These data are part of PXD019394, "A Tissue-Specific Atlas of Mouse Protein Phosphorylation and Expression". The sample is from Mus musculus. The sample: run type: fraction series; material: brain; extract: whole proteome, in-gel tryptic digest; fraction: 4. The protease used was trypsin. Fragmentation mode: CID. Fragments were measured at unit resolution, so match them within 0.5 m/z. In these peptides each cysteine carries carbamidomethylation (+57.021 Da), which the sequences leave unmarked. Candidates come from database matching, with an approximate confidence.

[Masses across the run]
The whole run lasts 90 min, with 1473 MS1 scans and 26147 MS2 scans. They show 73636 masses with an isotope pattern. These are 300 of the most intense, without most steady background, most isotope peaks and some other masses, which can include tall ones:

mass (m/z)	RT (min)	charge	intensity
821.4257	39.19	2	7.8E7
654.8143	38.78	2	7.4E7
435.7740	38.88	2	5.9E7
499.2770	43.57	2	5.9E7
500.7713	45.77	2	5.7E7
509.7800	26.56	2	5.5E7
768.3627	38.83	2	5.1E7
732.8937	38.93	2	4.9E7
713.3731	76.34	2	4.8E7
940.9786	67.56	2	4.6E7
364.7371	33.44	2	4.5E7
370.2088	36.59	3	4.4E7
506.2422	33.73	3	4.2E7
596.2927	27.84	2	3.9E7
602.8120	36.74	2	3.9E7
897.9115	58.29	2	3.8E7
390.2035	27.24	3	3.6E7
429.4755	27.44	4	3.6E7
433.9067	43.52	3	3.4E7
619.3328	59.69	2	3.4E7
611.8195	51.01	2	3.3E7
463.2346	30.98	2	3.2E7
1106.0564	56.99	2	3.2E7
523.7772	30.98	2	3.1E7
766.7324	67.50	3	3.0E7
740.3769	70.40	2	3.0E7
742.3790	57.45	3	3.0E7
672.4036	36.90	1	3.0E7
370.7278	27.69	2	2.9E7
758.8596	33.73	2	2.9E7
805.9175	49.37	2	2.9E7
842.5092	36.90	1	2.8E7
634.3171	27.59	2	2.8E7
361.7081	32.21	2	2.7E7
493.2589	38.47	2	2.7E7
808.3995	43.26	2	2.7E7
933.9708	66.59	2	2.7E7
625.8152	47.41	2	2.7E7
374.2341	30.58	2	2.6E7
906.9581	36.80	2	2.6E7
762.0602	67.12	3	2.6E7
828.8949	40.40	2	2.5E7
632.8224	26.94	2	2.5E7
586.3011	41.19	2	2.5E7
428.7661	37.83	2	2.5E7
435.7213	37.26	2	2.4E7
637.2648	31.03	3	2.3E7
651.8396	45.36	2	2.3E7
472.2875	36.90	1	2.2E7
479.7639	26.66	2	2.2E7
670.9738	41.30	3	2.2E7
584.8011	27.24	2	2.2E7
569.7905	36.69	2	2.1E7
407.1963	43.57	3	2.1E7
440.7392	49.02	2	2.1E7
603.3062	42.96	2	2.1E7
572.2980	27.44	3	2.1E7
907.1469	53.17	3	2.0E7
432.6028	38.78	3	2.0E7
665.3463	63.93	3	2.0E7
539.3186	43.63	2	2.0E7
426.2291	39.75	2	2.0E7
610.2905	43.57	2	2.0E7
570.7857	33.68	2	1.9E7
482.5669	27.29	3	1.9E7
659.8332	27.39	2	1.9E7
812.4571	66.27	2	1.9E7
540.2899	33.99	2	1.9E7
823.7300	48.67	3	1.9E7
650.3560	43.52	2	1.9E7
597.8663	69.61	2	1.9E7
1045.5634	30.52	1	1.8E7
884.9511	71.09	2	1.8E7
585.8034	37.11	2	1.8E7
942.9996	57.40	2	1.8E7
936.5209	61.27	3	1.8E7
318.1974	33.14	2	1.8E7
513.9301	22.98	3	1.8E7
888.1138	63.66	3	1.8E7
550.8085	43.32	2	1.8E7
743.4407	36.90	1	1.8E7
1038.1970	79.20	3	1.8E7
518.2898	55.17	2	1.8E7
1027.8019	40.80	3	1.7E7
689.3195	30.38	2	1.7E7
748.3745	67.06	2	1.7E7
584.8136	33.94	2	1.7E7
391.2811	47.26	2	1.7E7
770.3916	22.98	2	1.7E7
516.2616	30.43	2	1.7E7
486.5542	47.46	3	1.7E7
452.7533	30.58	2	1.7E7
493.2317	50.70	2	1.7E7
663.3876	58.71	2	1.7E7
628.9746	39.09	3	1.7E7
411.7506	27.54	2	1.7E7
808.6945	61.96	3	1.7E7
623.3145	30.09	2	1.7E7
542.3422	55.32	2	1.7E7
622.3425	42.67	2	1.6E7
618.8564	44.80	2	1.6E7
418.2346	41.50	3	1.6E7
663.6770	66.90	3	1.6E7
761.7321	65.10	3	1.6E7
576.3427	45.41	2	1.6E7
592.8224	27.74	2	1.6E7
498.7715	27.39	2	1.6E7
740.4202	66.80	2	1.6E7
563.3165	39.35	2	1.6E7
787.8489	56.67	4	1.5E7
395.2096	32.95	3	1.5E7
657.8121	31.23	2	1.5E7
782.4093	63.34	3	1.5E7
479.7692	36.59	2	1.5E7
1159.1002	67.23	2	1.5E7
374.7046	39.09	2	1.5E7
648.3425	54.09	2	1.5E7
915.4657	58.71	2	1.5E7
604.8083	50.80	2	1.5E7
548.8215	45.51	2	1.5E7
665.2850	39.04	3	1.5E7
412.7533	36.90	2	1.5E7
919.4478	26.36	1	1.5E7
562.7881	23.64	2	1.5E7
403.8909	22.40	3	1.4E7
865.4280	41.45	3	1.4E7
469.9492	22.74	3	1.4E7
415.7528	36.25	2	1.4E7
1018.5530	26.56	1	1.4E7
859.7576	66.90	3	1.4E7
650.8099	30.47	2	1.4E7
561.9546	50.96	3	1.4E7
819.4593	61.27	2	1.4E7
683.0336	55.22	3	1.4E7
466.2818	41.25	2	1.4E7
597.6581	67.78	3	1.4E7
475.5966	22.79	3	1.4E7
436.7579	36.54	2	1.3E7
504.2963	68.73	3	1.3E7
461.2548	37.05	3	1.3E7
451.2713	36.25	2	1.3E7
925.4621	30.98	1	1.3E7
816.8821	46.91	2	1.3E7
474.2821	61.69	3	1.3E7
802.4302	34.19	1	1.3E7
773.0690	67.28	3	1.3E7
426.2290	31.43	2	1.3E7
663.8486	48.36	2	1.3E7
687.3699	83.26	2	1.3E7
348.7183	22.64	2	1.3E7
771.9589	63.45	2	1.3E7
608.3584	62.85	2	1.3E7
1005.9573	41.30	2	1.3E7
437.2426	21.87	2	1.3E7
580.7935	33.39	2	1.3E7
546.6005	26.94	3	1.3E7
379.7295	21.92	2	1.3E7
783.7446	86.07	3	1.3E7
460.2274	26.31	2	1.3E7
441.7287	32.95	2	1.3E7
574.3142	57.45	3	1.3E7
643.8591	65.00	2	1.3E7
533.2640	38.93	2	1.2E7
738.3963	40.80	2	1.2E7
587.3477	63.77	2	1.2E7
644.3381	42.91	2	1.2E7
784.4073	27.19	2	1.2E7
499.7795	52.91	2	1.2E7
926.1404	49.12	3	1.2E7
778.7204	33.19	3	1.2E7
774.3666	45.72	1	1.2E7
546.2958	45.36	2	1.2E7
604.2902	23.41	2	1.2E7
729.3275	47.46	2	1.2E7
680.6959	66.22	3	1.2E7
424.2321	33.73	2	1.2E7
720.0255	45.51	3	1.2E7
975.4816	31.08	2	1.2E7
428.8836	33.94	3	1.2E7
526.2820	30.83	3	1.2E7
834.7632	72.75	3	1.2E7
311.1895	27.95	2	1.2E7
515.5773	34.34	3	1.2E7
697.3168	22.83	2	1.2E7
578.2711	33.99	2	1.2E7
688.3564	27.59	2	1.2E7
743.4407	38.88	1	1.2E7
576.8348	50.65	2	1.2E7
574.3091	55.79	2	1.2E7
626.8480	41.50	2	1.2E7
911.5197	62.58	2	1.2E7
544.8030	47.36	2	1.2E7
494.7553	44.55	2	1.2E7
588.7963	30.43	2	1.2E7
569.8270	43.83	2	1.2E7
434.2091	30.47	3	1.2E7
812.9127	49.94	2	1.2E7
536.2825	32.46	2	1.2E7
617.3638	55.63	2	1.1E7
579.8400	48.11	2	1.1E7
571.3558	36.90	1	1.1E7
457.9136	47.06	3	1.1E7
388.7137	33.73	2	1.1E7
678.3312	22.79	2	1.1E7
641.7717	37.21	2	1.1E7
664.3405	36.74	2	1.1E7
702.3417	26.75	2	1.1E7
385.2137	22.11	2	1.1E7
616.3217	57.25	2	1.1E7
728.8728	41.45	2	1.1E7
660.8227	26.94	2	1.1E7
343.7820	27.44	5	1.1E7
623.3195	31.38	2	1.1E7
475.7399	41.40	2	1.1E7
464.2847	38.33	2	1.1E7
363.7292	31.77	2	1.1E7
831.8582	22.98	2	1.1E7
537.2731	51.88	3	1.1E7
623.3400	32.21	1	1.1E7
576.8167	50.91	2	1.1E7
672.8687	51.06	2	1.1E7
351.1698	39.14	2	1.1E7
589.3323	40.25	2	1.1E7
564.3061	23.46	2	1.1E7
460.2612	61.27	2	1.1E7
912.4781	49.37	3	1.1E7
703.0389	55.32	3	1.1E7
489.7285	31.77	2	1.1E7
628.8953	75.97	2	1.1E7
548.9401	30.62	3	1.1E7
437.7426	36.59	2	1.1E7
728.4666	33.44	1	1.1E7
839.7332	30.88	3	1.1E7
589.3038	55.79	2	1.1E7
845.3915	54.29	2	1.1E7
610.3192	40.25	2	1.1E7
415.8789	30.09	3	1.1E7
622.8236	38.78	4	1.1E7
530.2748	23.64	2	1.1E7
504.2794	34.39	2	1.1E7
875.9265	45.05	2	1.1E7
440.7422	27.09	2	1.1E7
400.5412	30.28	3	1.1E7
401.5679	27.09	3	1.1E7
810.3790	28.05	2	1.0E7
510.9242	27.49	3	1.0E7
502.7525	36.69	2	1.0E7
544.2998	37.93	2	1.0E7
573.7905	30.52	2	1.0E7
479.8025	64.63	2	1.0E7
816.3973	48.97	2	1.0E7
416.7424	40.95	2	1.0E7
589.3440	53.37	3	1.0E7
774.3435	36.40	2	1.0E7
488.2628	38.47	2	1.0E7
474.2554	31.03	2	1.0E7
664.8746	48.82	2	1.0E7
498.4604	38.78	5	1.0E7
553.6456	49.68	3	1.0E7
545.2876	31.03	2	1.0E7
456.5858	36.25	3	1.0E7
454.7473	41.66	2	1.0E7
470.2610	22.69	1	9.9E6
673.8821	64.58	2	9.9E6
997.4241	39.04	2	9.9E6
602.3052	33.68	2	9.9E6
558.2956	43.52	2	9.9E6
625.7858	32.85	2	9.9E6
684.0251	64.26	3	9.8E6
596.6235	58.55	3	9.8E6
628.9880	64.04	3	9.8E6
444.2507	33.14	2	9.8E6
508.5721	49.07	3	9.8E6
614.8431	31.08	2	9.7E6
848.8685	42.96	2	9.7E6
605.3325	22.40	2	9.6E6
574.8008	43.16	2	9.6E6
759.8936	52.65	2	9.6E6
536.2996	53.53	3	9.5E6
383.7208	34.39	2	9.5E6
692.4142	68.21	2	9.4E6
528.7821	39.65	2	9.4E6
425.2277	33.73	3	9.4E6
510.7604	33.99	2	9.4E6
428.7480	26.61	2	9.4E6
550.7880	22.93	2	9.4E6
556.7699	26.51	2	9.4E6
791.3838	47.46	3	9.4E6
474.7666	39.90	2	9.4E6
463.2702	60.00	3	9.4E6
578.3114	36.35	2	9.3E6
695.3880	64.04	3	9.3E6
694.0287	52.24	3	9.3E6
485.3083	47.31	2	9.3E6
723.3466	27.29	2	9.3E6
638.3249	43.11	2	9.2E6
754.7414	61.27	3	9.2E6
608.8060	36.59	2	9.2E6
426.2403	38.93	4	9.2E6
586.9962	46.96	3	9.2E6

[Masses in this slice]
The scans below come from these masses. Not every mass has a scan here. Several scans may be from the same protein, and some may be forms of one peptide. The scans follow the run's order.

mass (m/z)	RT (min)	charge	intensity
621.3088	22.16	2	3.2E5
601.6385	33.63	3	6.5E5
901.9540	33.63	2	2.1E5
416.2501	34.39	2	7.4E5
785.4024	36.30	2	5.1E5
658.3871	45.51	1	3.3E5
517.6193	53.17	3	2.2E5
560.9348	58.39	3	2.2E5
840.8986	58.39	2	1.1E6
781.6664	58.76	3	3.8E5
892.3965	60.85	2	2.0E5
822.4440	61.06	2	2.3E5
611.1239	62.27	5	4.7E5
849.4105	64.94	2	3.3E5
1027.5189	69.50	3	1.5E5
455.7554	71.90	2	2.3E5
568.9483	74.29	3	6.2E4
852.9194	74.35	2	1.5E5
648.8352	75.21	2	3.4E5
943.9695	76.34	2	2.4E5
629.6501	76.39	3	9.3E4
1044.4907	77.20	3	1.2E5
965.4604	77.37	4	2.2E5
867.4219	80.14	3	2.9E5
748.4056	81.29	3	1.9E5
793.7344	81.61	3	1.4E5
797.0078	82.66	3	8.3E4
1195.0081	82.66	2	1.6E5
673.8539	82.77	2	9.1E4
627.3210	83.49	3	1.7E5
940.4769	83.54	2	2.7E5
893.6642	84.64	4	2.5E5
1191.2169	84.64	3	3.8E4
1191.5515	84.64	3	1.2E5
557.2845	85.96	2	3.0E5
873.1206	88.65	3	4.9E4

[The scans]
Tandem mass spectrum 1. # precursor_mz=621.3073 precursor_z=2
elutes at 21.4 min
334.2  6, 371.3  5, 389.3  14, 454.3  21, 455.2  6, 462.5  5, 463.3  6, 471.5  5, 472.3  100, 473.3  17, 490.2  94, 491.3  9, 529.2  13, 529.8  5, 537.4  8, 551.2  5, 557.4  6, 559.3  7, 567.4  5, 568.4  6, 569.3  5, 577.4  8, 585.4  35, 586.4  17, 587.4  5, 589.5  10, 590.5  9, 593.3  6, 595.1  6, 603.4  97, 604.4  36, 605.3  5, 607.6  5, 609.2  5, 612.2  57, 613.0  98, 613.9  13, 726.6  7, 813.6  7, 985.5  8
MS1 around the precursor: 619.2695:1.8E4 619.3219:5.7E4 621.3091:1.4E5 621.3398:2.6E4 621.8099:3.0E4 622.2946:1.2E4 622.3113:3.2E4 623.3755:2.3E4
Fragment ions:
589.5,y5
726.6,y6 +H
813.6,y7 +S
612.2,prec-H2O++
Proposed peptide: ALDESHNQSLK
P(correct): 0.99

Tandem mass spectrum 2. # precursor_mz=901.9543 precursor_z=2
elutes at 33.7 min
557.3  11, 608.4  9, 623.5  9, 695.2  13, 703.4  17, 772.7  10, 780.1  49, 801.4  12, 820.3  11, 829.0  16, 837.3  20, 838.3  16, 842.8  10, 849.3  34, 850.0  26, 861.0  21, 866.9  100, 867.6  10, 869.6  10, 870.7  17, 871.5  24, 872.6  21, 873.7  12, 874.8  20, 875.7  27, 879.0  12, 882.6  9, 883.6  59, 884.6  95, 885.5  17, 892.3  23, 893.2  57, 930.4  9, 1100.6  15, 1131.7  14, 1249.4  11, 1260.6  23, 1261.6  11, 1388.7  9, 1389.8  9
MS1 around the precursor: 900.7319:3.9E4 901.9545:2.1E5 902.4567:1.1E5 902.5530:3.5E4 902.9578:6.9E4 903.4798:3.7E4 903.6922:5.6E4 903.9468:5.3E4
Fragment ions:
703.4,y6
1131.7,y10
1260.6,y11 +E
1388.7,y12 +K
695.2,y12++
780.1,y14++ +AV
801.4,b7
930.4,b8 +E
1100.6,b10 +AV
557.3,y5-H2O or y10-H2O++
893.2,prec-H2O++
1261.6,y11 isotope
1389.8,y12 isotope
Proposed peptide: EDAVKEEEAVKEEAVK
P(correct): 0.99

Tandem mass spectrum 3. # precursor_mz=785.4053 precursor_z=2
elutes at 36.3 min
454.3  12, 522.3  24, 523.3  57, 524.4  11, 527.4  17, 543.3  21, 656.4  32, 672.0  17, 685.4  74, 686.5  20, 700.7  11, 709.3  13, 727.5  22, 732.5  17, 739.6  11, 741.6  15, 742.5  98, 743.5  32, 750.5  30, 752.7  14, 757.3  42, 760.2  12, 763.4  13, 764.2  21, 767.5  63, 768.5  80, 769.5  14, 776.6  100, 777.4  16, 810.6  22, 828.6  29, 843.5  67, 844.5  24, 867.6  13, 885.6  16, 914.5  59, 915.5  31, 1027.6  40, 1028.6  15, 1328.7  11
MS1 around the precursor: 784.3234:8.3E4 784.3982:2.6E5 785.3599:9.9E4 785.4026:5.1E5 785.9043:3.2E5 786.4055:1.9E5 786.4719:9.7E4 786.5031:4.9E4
Fragment ions:
685.4,y6
742.5,y7 +G
843.5,y8 +T
914.5,y9 +A
1027.6,y10 +L
1328.7,y13 +SDV
543.3,b5
656.4,b6 +L
727.5,b7 +A
828.6,b8 +T
885.6,b9 +G
810.6,b8-H2O
867.6,b9-H2O
776.6,prec-H2O++
686.5,y6 isotope
743.5,y7 isotope
844.5,y8 isotope
915.5,y9 isotope
1028.6,y10 isotope
Proposed peptide: LQSDVLATGPANNNR
P(correct): 0.90

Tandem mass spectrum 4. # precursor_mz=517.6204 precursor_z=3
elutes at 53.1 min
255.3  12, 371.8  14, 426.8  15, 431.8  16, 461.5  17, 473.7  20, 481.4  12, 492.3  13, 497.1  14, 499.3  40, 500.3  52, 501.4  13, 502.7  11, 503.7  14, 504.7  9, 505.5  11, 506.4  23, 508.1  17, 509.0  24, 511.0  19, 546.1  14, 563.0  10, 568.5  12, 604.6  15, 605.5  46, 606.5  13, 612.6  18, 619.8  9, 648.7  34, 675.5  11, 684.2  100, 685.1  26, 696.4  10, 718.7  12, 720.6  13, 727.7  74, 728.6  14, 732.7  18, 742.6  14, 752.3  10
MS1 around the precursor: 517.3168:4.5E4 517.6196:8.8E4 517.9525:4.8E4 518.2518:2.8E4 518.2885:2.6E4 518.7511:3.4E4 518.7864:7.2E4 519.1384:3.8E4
Fragment ions:
605.5,y5
742.6,y6 +H
492.3,y8++ +LQ
648.7,y11++ +AQL
684.2,y12++ +A
727.7,y13++ +S
568.5,b6
606.5,y5 isotope
Proposed peptide: PSAAQLLQHPFVSR
P(correct): 0.99

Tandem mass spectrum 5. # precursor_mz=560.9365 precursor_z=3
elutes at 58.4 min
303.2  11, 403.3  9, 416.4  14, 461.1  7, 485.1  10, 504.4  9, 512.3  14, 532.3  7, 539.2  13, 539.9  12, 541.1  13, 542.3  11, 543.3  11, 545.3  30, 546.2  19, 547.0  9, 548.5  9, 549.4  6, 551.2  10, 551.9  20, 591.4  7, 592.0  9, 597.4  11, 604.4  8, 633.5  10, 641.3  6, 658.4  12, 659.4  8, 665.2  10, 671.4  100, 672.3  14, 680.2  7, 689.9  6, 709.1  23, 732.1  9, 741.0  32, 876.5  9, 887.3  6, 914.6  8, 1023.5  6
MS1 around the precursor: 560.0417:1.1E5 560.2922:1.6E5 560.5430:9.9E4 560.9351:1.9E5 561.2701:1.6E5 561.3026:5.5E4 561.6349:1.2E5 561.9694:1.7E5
Fragment ions:
303.2,y2 +QR
416.4,y3 +L
545.3,y4 +E
658.4,y5 +L
461.1,y7++ +DF
541.1,y8++ +C
591.4,y9++ +T
741.0,y12++ +DSP
876.5,b8
1023.5,b9 +F
512.3,b9++
633.5,b11++ +LE
689.9,b12++ +L
641.3,y5-NH3
403.3,b4 or y6++
Proposed peptide: TVDSPTCDFLELQR
P(correct): 0.99

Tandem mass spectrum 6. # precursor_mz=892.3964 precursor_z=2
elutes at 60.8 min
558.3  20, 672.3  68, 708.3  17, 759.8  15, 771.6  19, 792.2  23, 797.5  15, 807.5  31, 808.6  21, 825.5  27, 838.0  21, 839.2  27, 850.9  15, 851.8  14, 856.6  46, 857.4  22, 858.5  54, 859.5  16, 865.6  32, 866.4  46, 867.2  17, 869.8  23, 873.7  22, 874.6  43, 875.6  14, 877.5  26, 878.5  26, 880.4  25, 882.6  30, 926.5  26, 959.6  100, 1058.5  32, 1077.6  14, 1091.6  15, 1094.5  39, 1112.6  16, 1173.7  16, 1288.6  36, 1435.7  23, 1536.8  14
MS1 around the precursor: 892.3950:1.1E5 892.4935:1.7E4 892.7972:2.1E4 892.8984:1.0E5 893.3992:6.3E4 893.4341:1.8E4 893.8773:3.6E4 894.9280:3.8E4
Fragment ions:
558.3,y4
672.3,y5 +N
771.6,y6 +V
858.5,y7 +S
959.6,y8 +T
1058.5,y9 +V
1173.7,y10 +D
1288.6,y11 +D
1435.7,y12 +F
1536.8,y13 +T
825.5,b7
926.5,b8 +T
1112.6,b10 +SV
708.3,b6-H2O
1094.5,b10-H2O
859.5,y7 isotope
Proposed peptide: SCTFDDVTSVNTYFK
P(correct): 0.99

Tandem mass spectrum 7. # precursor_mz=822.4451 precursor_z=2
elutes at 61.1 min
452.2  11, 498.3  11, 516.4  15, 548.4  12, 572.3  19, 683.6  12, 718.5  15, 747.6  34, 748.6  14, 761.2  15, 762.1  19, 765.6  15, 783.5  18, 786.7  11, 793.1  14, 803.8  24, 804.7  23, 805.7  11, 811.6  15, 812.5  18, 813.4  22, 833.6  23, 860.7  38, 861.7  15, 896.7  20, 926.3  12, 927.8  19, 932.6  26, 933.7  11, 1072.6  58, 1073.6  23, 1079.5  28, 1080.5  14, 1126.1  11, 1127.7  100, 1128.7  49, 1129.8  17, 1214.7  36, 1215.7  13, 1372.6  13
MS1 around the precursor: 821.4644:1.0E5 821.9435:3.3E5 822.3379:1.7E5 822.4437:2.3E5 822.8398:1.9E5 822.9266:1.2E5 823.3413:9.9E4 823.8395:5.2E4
Fragment ions:
548.4,y4
747.6,y6 +AQ
860.7,y7 +I
1127.7,y10 +PAV
1214.7,y11 +S
516.4,b5
783.5,b8 +PAV
896.7,b9 +I
498.3,b5-H2O
765.6,b8-H2O or y14++
748.6,y6 isotope
861.7,y7 isotope
1128.7,y10 isotope
1215.7,y11 isotope
Proposed peptide: LSDLSPAVIAQTNWK as its M+1 isotope
P(correct): 0.90

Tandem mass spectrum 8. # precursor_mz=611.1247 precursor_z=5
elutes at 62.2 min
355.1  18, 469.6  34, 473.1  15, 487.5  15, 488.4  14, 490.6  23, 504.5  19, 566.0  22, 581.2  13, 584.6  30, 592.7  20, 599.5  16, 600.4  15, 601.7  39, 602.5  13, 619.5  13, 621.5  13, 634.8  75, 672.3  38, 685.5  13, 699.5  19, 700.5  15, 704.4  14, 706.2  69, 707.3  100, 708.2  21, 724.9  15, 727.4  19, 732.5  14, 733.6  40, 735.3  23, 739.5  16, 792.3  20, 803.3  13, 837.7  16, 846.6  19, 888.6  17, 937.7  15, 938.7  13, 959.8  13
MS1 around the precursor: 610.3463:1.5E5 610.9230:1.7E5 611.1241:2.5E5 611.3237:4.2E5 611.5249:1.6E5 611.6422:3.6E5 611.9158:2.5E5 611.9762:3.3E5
Fragment ions: no assignments
Proposed peptide: unidentified

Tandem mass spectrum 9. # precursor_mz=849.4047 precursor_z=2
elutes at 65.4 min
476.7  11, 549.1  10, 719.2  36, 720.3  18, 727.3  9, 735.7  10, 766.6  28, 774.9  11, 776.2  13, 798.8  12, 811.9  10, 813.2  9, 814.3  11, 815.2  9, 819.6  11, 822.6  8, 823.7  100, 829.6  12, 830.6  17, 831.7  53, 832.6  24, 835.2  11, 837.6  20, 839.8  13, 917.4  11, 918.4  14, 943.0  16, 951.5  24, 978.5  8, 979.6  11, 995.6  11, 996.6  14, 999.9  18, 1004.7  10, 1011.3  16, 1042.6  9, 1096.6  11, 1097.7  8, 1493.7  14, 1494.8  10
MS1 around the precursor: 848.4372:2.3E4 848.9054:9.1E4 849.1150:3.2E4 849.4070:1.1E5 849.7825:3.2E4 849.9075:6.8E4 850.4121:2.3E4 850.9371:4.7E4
Fragment ions:
719.2,y6
995.6,y8 +FE
1096.6,y9 +T
549.1,y9++
735.7,y12++ +LEM
978.5,b8
1493.7,b12
839.8,prec-H2O++
720.3,y6 isotope
1097.7,y9 isotope
1494.8,b12 isotope
Proposed peptide: NLLEMTFECQNLGK as its M+1 isotope
P(correct): 0.40
Alternatives: NLLEMTFECQN[+0.9840]LGK (0.10); N[+0.9840]LLEMTFECQNLGK (0.05); other (0.45)
A deamidated peptide is hard to tell from a heavier isotope of the unmodified one.

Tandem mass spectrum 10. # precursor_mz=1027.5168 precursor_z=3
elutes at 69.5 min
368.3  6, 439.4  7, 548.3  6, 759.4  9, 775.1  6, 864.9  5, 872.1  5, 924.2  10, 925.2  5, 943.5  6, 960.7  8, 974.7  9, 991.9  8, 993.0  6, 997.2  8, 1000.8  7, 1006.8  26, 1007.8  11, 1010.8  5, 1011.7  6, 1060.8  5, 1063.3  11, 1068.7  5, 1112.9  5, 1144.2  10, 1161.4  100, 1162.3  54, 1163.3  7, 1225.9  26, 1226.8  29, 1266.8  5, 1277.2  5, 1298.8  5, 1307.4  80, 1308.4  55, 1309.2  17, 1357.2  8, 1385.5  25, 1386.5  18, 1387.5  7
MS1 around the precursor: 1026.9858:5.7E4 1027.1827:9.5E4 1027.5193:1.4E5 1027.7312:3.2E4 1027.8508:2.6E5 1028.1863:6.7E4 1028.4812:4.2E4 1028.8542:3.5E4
Fragment ions:
548.3,y4
960.7,y8
1006.8,y17++
1063.3,y18++ +I
1161.4,y20++ +PV
775.1,y20+++
1225.9,y21++ +E
1307.4,y22++ +Y
1357.2,y23++ +V
1385.5,y24++ +G
924.2,y24+++
759.4,b6
1068.7,b9 +PVI
943.5,y8-NH3
1298.8,y22-H2O++
Proposed peptide: FYGVYEPVICQRPGPN[+0.9840]ELPLSDYPLR
P(correct): 0.45
Alternatives: FYGVYEPVICQRPGPNELPLSDYPLR as its M+1 isotope (0.35); FYGVYEPVICQ[+0.9840]RPGPNELPLSDYPLR (0.05); other (0.15)

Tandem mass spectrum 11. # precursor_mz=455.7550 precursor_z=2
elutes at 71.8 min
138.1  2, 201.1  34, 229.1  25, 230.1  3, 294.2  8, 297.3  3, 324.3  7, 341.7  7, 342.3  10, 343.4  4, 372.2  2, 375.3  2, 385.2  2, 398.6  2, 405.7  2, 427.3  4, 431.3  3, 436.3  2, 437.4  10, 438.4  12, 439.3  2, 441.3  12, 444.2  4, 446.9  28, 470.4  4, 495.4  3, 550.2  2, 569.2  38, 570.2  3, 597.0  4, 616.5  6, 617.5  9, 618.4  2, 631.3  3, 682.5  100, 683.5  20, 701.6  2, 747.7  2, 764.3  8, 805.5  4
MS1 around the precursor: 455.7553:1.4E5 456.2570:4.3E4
Fragment ions:
294.2,y2 +FK
441.3,y3 +F
569.2,y4 +Q
682.5,y5 +L
229.1,b2 +DL
342.3,b3 +L
470.4,b4 +Q
617.5,b5 +F
764.3,b6 +F
324.3,b3-H2O
201.1,a2
446.9,prec-H2O++
570.2,y4 isotope
618.4,b5 isotope
683.5,y5 isotope
Proposed peptide: DLLQFFK
P(correct): 0.99

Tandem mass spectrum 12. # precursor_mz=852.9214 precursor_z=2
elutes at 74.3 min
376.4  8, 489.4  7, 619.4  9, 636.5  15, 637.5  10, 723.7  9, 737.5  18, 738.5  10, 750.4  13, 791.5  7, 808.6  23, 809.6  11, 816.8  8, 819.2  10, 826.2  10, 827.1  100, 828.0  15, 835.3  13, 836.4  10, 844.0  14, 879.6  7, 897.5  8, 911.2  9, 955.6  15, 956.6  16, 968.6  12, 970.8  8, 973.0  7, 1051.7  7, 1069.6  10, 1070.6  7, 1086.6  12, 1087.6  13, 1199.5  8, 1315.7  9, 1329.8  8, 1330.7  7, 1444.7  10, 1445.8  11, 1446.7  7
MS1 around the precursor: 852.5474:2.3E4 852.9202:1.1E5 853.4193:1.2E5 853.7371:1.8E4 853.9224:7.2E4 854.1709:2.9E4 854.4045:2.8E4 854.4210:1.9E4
Fragment ions:
376.4,y3 +DNK
489.4,y4 +I
636.5,y5 +F
737.5,y6 +T
808.6,y7 +A
955.6,y8 +F
1086.6,y9 +M
1315.7,y11 +TQ
619.4,b5
750.4,b6 +M
897.5,b7 +F
968.6,b8 +A
1069.6,b9 +T
1329.8,b11 +FI
791.5,y7-NH3
879.6,b7-H2O
1051.7,b9-H2O
1199.5,b10-NH3
1444.7,y12 or b12
844.0,prec-H2O++
738.5,y6 isotope
809.6,y7 isotope
1070.6,b9 isotope
1330.7,b11 isotope
Proposed peptide: FIETQMFATFIDNK
P(correct): 0.99

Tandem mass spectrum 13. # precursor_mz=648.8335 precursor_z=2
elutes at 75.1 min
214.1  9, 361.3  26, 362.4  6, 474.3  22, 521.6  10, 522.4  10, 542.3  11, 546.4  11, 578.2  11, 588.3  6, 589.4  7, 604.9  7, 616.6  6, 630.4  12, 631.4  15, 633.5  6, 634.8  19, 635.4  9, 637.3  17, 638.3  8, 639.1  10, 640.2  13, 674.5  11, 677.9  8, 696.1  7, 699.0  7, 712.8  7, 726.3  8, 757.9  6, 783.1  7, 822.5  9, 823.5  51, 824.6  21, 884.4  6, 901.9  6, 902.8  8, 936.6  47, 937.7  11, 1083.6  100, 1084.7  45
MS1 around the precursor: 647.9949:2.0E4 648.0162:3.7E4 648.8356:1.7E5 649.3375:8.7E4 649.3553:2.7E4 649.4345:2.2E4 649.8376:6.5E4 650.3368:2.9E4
Fragment ions:
637.3,y5
823.5,y6 +W
936.6,y7 +I
1083.6,y8 +F
542.3,y8++
214.1,b2 +NV
361.3,b3 +F
474.3,b4 +I
640.2,prec-H2O++
362.4,b3 isotope
638.3,y5 isotope
824.6,y6 isotope
937.7,y7 isotope
1084.7,y8 isotope
Proposed peptide: NVFIWDFVEK
P(correct): 0.99

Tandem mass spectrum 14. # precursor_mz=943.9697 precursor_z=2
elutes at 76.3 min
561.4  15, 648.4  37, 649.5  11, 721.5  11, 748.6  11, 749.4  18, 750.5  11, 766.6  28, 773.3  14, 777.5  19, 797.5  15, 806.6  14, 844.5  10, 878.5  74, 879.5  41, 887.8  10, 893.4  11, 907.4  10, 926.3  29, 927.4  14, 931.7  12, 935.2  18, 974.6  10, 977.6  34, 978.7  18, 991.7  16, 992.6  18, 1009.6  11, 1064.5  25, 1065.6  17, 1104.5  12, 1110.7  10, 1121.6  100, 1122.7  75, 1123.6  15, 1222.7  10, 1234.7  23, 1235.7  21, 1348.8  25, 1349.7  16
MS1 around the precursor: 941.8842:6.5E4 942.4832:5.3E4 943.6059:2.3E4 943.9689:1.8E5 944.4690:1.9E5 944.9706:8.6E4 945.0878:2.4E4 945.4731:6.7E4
Fragment ions:
561.4,y4
648.4,y5 +S
777.5,y6 +E
878.5,y7 +T
977.6,y8 +V
1064.5,y9 +S
1121.6,y10 +G
1234.7,y11 +L
1348.8,y12 +N
887.8,y15++ +YDF
766.6,b6
1009.6,b9 +GSV
1110.7,b10 +T
749.4,b6-NH3
992.6,b9-NH3
1222.7,b11-NH3
748.6,y13++ or b6-H2O
935.2,prec-H2O++
649.5,y5 isotope
879.5,y7 isotope
978.7,y8 isotope
1065.6,y9 isotope
1122.7,y10 isotope
1235.7,y11 isotope
1349.7,y12 isotope
Proposed peptide: LYDFNLGSVTESSLWR
P(correct): 0.99

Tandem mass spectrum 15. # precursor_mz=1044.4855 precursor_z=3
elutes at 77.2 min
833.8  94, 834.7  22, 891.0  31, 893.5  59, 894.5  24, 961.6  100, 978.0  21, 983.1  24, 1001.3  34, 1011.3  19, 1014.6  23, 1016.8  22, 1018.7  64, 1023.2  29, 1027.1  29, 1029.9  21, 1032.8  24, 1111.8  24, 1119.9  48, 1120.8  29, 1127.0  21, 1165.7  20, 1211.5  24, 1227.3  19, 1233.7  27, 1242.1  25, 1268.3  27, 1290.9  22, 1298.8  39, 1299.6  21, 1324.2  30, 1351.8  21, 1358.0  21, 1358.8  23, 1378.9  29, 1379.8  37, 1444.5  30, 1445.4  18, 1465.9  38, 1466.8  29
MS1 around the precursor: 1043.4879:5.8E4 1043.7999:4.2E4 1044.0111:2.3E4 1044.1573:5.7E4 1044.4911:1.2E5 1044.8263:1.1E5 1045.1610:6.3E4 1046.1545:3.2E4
Fragment ions:
893.5,y7
833.8,y14++
891.0,y15++ +N
1165.7,b10
1351.8,b11 +W
1465.9,b12 +N
1119.9,b19++
1298.8,b22++ +NML
1444.5,b24++ +CM
1233.7,b21-H2O++
894.5,y7 isotope
1466.8,b12 isotope
Proposed peptide: VLAHYPQNIEWNPFDQ[+0.9840]DAVNMLCMPK
P(correct): 0.30
Alternatives: VLAHYPQNIEWN[+0.9840]PFDQDAVNMLCMPK (0.20); VLAHYPQNIEWNPFDQDAVN[+0.9840]MLCMPK (0.10); VLAHYPQNIEWNPFDQDAVNMLCMPK as its M+1 isotope (0.05); other (0.35)

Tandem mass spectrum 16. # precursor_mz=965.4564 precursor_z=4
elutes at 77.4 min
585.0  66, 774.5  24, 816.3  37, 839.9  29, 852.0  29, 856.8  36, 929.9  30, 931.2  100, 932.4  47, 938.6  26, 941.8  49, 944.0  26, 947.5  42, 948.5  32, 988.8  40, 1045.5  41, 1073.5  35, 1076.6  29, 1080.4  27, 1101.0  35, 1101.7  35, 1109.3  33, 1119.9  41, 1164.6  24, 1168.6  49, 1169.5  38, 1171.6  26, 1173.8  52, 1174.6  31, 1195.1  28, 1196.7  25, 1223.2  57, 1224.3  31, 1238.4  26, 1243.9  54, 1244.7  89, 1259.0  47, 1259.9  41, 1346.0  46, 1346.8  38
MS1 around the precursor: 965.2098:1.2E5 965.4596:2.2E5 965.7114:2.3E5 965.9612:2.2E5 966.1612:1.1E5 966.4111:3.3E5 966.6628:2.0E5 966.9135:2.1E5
Fragment ions:
774.5,y7
1168.6,y11
585.0,y11++
931.2,y17++
988.8,y18++ +D
1045.5,y19++ +L
1109.3,y20++ +Q
816.3,y22+++ +VE
1259.0,y23++ +A
839.9,y23+++
1119.9,y30+++
1346.0,b23++
1171.6,b31+++
1076.6,b19-H2O++ or y29+++
1080.4,b9 or y10-NH3
1238.4,b33+++ or y33-H2O+++
1169.5,y11 isotope
Proposed peptide: KNIFESFVDYVAVEQLDGDN[+0.9840]KYDAGEHGLQEAEK
P(correct): 0.75
Alternatives: other (0.25)

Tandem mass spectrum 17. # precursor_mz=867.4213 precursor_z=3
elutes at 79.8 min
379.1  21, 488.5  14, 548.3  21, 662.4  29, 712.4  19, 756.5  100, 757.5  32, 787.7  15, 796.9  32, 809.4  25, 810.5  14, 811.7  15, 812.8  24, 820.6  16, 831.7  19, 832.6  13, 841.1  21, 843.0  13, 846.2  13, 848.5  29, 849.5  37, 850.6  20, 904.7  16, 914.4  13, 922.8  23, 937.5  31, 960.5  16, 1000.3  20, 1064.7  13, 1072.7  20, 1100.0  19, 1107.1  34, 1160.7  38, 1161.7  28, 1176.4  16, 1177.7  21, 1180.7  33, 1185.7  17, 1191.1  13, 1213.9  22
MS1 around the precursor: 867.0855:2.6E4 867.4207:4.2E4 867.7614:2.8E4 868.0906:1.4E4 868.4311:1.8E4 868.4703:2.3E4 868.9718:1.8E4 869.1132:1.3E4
Fragment ions:
756.5,y6
379.1,y6++
960.5,y8 +GF
712.4,y12++
812.8,y14++ +SL
1100.0,y19++
848.5,b8
820.6,b15++
922.8,b17++ +GF
757.5,y6 isotope
Proposed peptide: NSSLAEFVQSLSQTM[+15.9949]GFPQDQIR as its M+1 isotope
P(correct): 0.30
Alternatives: NSSLAEFVQ[+0.9840]SLSQTM[+15.9949]GFPQDQIR (0.15); NSSLAEFVQSLSQ[+0.9840]TM[+15.9949]GFPQDQIR (0.05); other (0.50)

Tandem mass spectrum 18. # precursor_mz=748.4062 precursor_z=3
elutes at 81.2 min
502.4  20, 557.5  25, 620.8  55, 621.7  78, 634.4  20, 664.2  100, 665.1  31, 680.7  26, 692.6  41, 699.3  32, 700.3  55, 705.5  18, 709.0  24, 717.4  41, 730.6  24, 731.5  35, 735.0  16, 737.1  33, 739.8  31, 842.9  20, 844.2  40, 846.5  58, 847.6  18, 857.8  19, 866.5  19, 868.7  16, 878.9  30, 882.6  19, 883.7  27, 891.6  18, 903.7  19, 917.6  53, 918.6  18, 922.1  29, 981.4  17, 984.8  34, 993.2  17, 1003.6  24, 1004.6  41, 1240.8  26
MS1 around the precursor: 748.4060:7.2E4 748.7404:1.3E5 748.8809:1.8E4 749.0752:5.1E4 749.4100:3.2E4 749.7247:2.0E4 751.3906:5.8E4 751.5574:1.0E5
Fragment ions:
557.5,y5
717.4,y6 +C
846.5,y7 +E
917.6,y8 +A
1240.8,y11 +PLL
620.8,y11++
1003.6,b8
502.4,b8++
664.2,b11++ +PLL
699.3,b12++ +A
844.2,b14++ +EC
984.8,b17++ +PAI
847.6,y7 isotope
918.6,y8 isotope
Proposed peptide: DHLLPQWIPLLAECPAITR
P(correct): 0.90

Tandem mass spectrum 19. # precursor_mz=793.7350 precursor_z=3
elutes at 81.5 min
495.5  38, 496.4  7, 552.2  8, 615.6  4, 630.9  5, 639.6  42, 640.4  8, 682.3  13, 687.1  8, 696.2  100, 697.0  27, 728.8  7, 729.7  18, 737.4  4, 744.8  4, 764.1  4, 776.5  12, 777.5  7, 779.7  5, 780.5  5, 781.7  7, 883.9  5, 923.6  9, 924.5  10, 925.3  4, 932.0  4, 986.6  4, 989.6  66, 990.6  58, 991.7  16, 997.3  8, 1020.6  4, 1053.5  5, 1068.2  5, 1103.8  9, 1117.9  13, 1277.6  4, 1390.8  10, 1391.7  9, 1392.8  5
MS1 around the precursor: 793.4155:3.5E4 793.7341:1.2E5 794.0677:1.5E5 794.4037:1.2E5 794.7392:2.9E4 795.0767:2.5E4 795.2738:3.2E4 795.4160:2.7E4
Fragment ions:
989.6,y8
495.5,y8++
552.2,y9++ +L
776.5,b6
923.6,b7 +F
1020.6,b8 +P
1277.6,b10 +EQ
639.6,b10++
1390.8,b11 +L
696.2,b11++
744.8,b12++ +P
1053.5,b17++
687.1,b11-H2O++
777.5,b6 isotope
1391.7,b11 isotope
Proposed peptide: IN[+0.9840]DRFEFPEQLPLDEFLQK
P(correct): 0.65
Alternatives: INDR[+0.9840]FEFPEQLPLDEFLQK (0.25); other (0.10)
The peaks do not settle the modification site.

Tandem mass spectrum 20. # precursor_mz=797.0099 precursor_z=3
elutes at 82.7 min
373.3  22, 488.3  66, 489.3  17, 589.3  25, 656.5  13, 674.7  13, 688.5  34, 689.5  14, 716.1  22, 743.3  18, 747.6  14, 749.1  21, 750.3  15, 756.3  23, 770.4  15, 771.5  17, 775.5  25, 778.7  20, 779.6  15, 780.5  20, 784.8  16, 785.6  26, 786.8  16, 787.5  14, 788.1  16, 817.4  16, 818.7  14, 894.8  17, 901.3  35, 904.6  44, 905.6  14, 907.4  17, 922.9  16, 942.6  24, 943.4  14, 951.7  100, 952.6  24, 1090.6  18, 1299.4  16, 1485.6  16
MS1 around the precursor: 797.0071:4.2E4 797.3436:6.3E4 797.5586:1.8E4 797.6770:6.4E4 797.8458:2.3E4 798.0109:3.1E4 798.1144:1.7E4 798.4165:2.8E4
Fragment ions:
373.3,y3 +PEK
488.3,y4 +D
589.3,y5 +T
688.5,y6 +V
817.4,y7 +E
904.6,y8 +S
1090.6,y9 +W
894.8,y15++
922.9,y16++ +G
1299.4,b11
1485.6,b12 +W
743.3,b12++
901.3,b15++ +SEV
951.7,b16++ +T
942.6,b16-H2O++
489.3,y4 isotope
689.5,y6 isotope
905.6,y8 isotope
Proposed peptide: ENDWGFSNFMAWSEVTDPEK
P(correct): 0.99

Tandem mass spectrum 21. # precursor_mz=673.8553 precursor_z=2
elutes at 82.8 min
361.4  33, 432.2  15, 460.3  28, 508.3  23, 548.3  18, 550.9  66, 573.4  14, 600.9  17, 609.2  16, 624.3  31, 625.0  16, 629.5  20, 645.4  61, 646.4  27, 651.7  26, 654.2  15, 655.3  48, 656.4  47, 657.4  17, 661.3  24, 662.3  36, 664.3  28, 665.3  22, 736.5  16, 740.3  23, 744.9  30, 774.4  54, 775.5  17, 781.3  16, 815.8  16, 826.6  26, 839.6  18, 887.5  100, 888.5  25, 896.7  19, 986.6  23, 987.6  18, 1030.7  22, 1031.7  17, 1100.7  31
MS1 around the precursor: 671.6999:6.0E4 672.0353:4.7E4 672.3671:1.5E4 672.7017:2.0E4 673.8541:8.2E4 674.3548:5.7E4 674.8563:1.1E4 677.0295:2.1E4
Fragment ions:
508.3,y3 +FWR
645.4,y4 +H
774.4,y5 +E
887.5,y6 +I
1100.7,y8 +NV
550.9,y8++
624.3,y9++ +F
460.3,b4
573.4,b5 +I
839.6,b7 +EH
361.4,y2 or b3
986.6,y7 or b8
646.4,y4 isotope
775.5,y5 isotope
888.5,y6 isotope
Proposed peptide: VFNVIEHFWR
P(correct): 0.99

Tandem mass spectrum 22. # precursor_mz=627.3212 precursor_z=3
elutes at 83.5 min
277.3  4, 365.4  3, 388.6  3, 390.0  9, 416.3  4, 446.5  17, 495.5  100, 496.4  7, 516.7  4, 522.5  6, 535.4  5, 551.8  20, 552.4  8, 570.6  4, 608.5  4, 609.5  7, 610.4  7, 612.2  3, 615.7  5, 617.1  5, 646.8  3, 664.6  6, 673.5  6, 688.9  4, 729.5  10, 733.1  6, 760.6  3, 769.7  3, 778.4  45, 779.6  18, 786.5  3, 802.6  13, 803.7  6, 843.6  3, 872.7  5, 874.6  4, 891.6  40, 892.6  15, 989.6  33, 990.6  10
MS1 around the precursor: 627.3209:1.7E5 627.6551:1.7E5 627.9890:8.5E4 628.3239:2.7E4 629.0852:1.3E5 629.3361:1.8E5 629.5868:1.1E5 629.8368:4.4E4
Fragment ions:
535.4,y4
989.6,y8
495.5,y8++
802.6,y13++
277.3,b2 +FE
778.4,b6
390.0,b6++
891.6,b7 +L
446.5,b7++
673.5,b11++
551.8,y9++ or b9++
990.6,y8 isotope
Proposed peptide: FEFPEQLPLDEFLQK
P(correct): 0.99

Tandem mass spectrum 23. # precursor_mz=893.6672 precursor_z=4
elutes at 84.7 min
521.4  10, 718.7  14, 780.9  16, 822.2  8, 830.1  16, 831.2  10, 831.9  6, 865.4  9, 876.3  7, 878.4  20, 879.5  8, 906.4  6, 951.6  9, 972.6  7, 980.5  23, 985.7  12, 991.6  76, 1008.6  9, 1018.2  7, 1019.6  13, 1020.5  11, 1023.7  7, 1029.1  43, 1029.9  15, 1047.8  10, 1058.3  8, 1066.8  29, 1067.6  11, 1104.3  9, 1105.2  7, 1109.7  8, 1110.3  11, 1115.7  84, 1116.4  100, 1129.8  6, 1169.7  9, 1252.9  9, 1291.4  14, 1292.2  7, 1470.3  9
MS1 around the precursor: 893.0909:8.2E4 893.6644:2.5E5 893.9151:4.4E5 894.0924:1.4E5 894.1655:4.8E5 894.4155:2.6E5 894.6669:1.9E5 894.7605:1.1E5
Fragment ions:
521.4,y3 +CWR
878.4,y6 +DEI
991.6,y7 +L
780.9,y18+++
1029.1,y25+++
1066.8,y26+++ +I
1115.7,y27+++ +F
1291.4,b22++
1018.2,b26+++
879.5,y6 isotope
Proposed peptide: VQFILGTEDDDEEHLPHDLFTELDEICWR
P(correct): 0.90

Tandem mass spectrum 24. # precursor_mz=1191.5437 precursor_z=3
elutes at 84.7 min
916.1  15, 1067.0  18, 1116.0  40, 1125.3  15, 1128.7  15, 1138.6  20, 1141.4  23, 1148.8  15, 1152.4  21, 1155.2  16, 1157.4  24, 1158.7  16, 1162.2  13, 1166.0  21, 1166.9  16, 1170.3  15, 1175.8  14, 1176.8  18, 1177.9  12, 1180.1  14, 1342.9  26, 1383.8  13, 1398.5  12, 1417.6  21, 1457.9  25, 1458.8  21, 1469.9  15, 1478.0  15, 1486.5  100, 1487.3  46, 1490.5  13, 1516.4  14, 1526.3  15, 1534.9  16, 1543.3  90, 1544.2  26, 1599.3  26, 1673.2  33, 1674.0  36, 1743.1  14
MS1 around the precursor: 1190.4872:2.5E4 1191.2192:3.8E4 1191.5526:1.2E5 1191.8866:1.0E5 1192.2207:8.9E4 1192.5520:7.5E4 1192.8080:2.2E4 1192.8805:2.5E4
Fragment ions: no assignments
Proposed peptide: none found

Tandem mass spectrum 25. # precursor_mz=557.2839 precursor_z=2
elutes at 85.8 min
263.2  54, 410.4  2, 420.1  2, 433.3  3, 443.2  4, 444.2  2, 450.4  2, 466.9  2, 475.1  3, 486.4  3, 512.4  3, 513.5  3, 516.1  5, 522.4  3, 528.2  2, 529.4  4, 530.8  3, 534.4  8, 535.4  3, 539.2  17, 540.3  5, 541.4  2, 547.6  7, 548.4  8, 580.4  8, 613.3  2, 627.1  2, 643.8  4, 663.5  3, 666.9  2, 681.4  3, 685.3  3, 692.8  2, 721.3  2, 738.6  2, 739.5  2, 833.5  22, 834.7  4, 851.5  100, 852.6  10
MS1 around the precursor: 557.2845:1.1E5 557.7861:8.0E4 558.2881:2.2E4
Fragment ions:
263.2,y2 +PF
580.4,y5 +FGI
534.4,b5
851.5,b8 +FGI
833.5,b8-H2O
535.4,b5 isotope
834.7,b8-H2O isotope
852.6,b8 isotope
Proposed peptide: EVFGTFGIPF
P(correct): 0.99

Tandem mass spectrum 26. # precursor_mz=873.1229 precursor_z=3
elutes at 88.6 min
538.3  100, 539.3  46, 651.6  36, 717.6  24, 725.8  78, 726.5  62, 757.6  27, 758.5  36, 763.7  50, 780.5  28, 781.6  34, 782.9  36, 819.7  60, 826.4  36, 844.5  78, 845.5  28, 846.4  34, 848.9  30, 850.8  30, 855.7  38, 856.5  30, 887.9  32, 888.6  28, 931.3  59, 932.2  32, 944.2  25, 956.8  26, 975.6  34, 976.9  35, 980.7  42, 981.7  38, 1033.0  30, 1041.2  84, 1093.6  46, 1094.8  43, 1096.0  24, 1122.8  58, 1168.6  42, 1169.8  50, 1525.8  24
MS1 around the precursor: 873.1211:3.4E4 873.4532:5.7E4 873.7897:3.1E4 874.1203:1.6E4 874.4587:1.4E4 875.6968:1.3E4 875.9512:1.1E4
Fragment ions:
538.3,y4
651.6,y5 +L
780.5,y6 +E
980.7,y8 +LS
1093.6,y9 +I
725.8,y12++ +PCV
782.9,y13++ +N
887.9,y15++ +PL
931.3,y16++ +S
757.6,b7
844.5,b8 +S
1168.6,b11 +PLN
819.7,b15++
539.3,y4 isotope
845.5,b8 isotope
Proposed peptide: EALSDLQSPLNPCVILSELYVEK
P(correct): 0.90

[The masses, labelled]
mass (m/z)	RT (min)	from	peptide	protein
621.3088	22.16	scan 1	ALDESHNQSLK	Stk10
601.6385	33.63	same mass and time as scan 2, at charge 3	EDAVKEEEAVKEEAVK	Ccar2
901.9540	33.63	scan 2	EDAVKEEEAVKEEAVK	Ccar2
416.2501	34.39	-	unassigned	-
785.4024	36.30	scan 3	LQSDVLATGPANNNR	Dennd5b
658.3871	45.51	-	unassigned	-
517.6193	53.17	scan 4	PSAAQLLQHPFVSR	Stk10
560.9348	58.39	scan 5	TVDSPTCDFLELQR	Ccar2
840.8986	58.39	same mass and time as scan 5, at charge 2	TVDSPTCDFLELQR	Ccar2
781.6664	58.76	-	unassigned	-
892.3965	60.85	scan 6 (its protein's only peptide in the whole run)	SCTFDDVTSVNTYFK	Sv2c (rests on one peptide)
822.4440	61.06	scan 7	LSDLSPAVIAQTNWK as its M+1 isotope	Dennd5b
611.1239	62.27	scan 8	unassigned	-
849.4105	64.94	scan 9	NLLEMTFECQNLGK as its M+1 isotope (only a guess)	Dennd5b, if the peptide is right
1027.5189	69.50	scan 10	FYGVYEPVICQRPGPN[+0.9840]ELPLSDYPLR (modification uncertain)	Dennd5b
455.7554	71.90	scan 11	DLLQFFK	Usp7
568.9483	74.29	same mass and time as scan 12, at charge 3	FIETQMFATFIDNK	Dennd5b
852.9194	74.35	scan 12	FIETQMFATFIDNK	Dennd5b
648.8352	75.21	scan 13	NVFIWDFVEK	Dennd5b
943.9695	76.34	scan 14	LYDFNLGSVTESSLWR	Sorcs3
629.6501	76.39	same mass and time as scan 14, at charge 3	LYDFNLGSVTESSLWR	Sorcs3
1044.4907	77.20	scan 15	VLAHYPQNIEWNPFDQ[+0.9840]DAVNMLCMPK (only a guess)	Dennd5b, if the peptide is right
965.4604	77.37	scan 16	KNIFESFVDYVAVEQLDGDN[+0.9840]KYDAGEHGLQEAEK (uncertain)	Usp7, if the peptide is right
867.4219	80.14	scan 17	NSSLAEFVQSLSQTM[+15.9949]GFPQDQIR as its M+1 isotope (only a guess)	Usp7, if the peptide is right
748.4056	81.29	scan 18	DHLLPQWIPLLAECPAITR	Dennd5b
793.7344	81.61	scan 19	IN[+0.9840]DRFEFPEQLPLDEFLQK (site uncertain)	Usp7
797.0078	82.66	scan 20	ENDWGFSNFMAWSEVTDPEK	Usp7
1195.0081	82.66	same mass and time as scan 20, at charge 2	ENDWGFSNFMAWSEVTDPEK	Usp7
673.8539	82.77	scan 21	VFNVIEHFWR	Snap47
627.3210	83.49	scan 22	FEFPEQLPLDEFLQK	Usp7
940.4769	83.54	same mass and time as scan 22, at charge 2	FEFPEQLPLDEFLQK	Usp7
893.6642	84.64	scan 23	VQFILGTEDDDEEHLPHDLFTELDEICWR	Slc4a10
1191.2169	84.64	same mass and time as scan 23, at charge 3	VQFILGTEDDDEEHLPHDLFTELDEICWR	Slc4a10
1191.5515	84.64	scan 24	unassigned	-
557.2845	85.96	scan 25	EVFGTFGIPF	Usp7
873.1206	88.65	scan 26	EALSDLQSPLNPCVILSELYVEK	Pik3cb

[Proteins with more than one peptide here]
- Scans 1 and 4: 2 peptides of Serine/threonine-protein kinase 10 (Stk10, O55098). These scans cover residues 283-296 and 900-910 of its 966 residues.
- Scans 2 and 5: 2 peptides of Cell cycle and apoptosis regulator protein 2 (Ccar2, Q8VDP4). These scans cover residues 232-245 and 580-595 of its 922 residues.
- Scans 3, 7, 10, 12, 13 and 18: 6 peptides of DENN domain-containing protein 5B (Dennd5b, A2RSQ0). These scans cover residues 247-272, 561-574, 658-672, 720-734, 1148-1157 and 1215-1233 of its 1274 residues. Scans 9 and 15 may belong here too.
- Scans 11, 19, 20, 22 and 25: 5 peptides of Ubiquitin carboxyl-terminal hydrolase 7 (Usp7, Q6A4J8). These scans cover residues 163-182, 422-440, 864-870 and 999-1008 of its 1103 residues. Scans 16 and 17 may belong here too.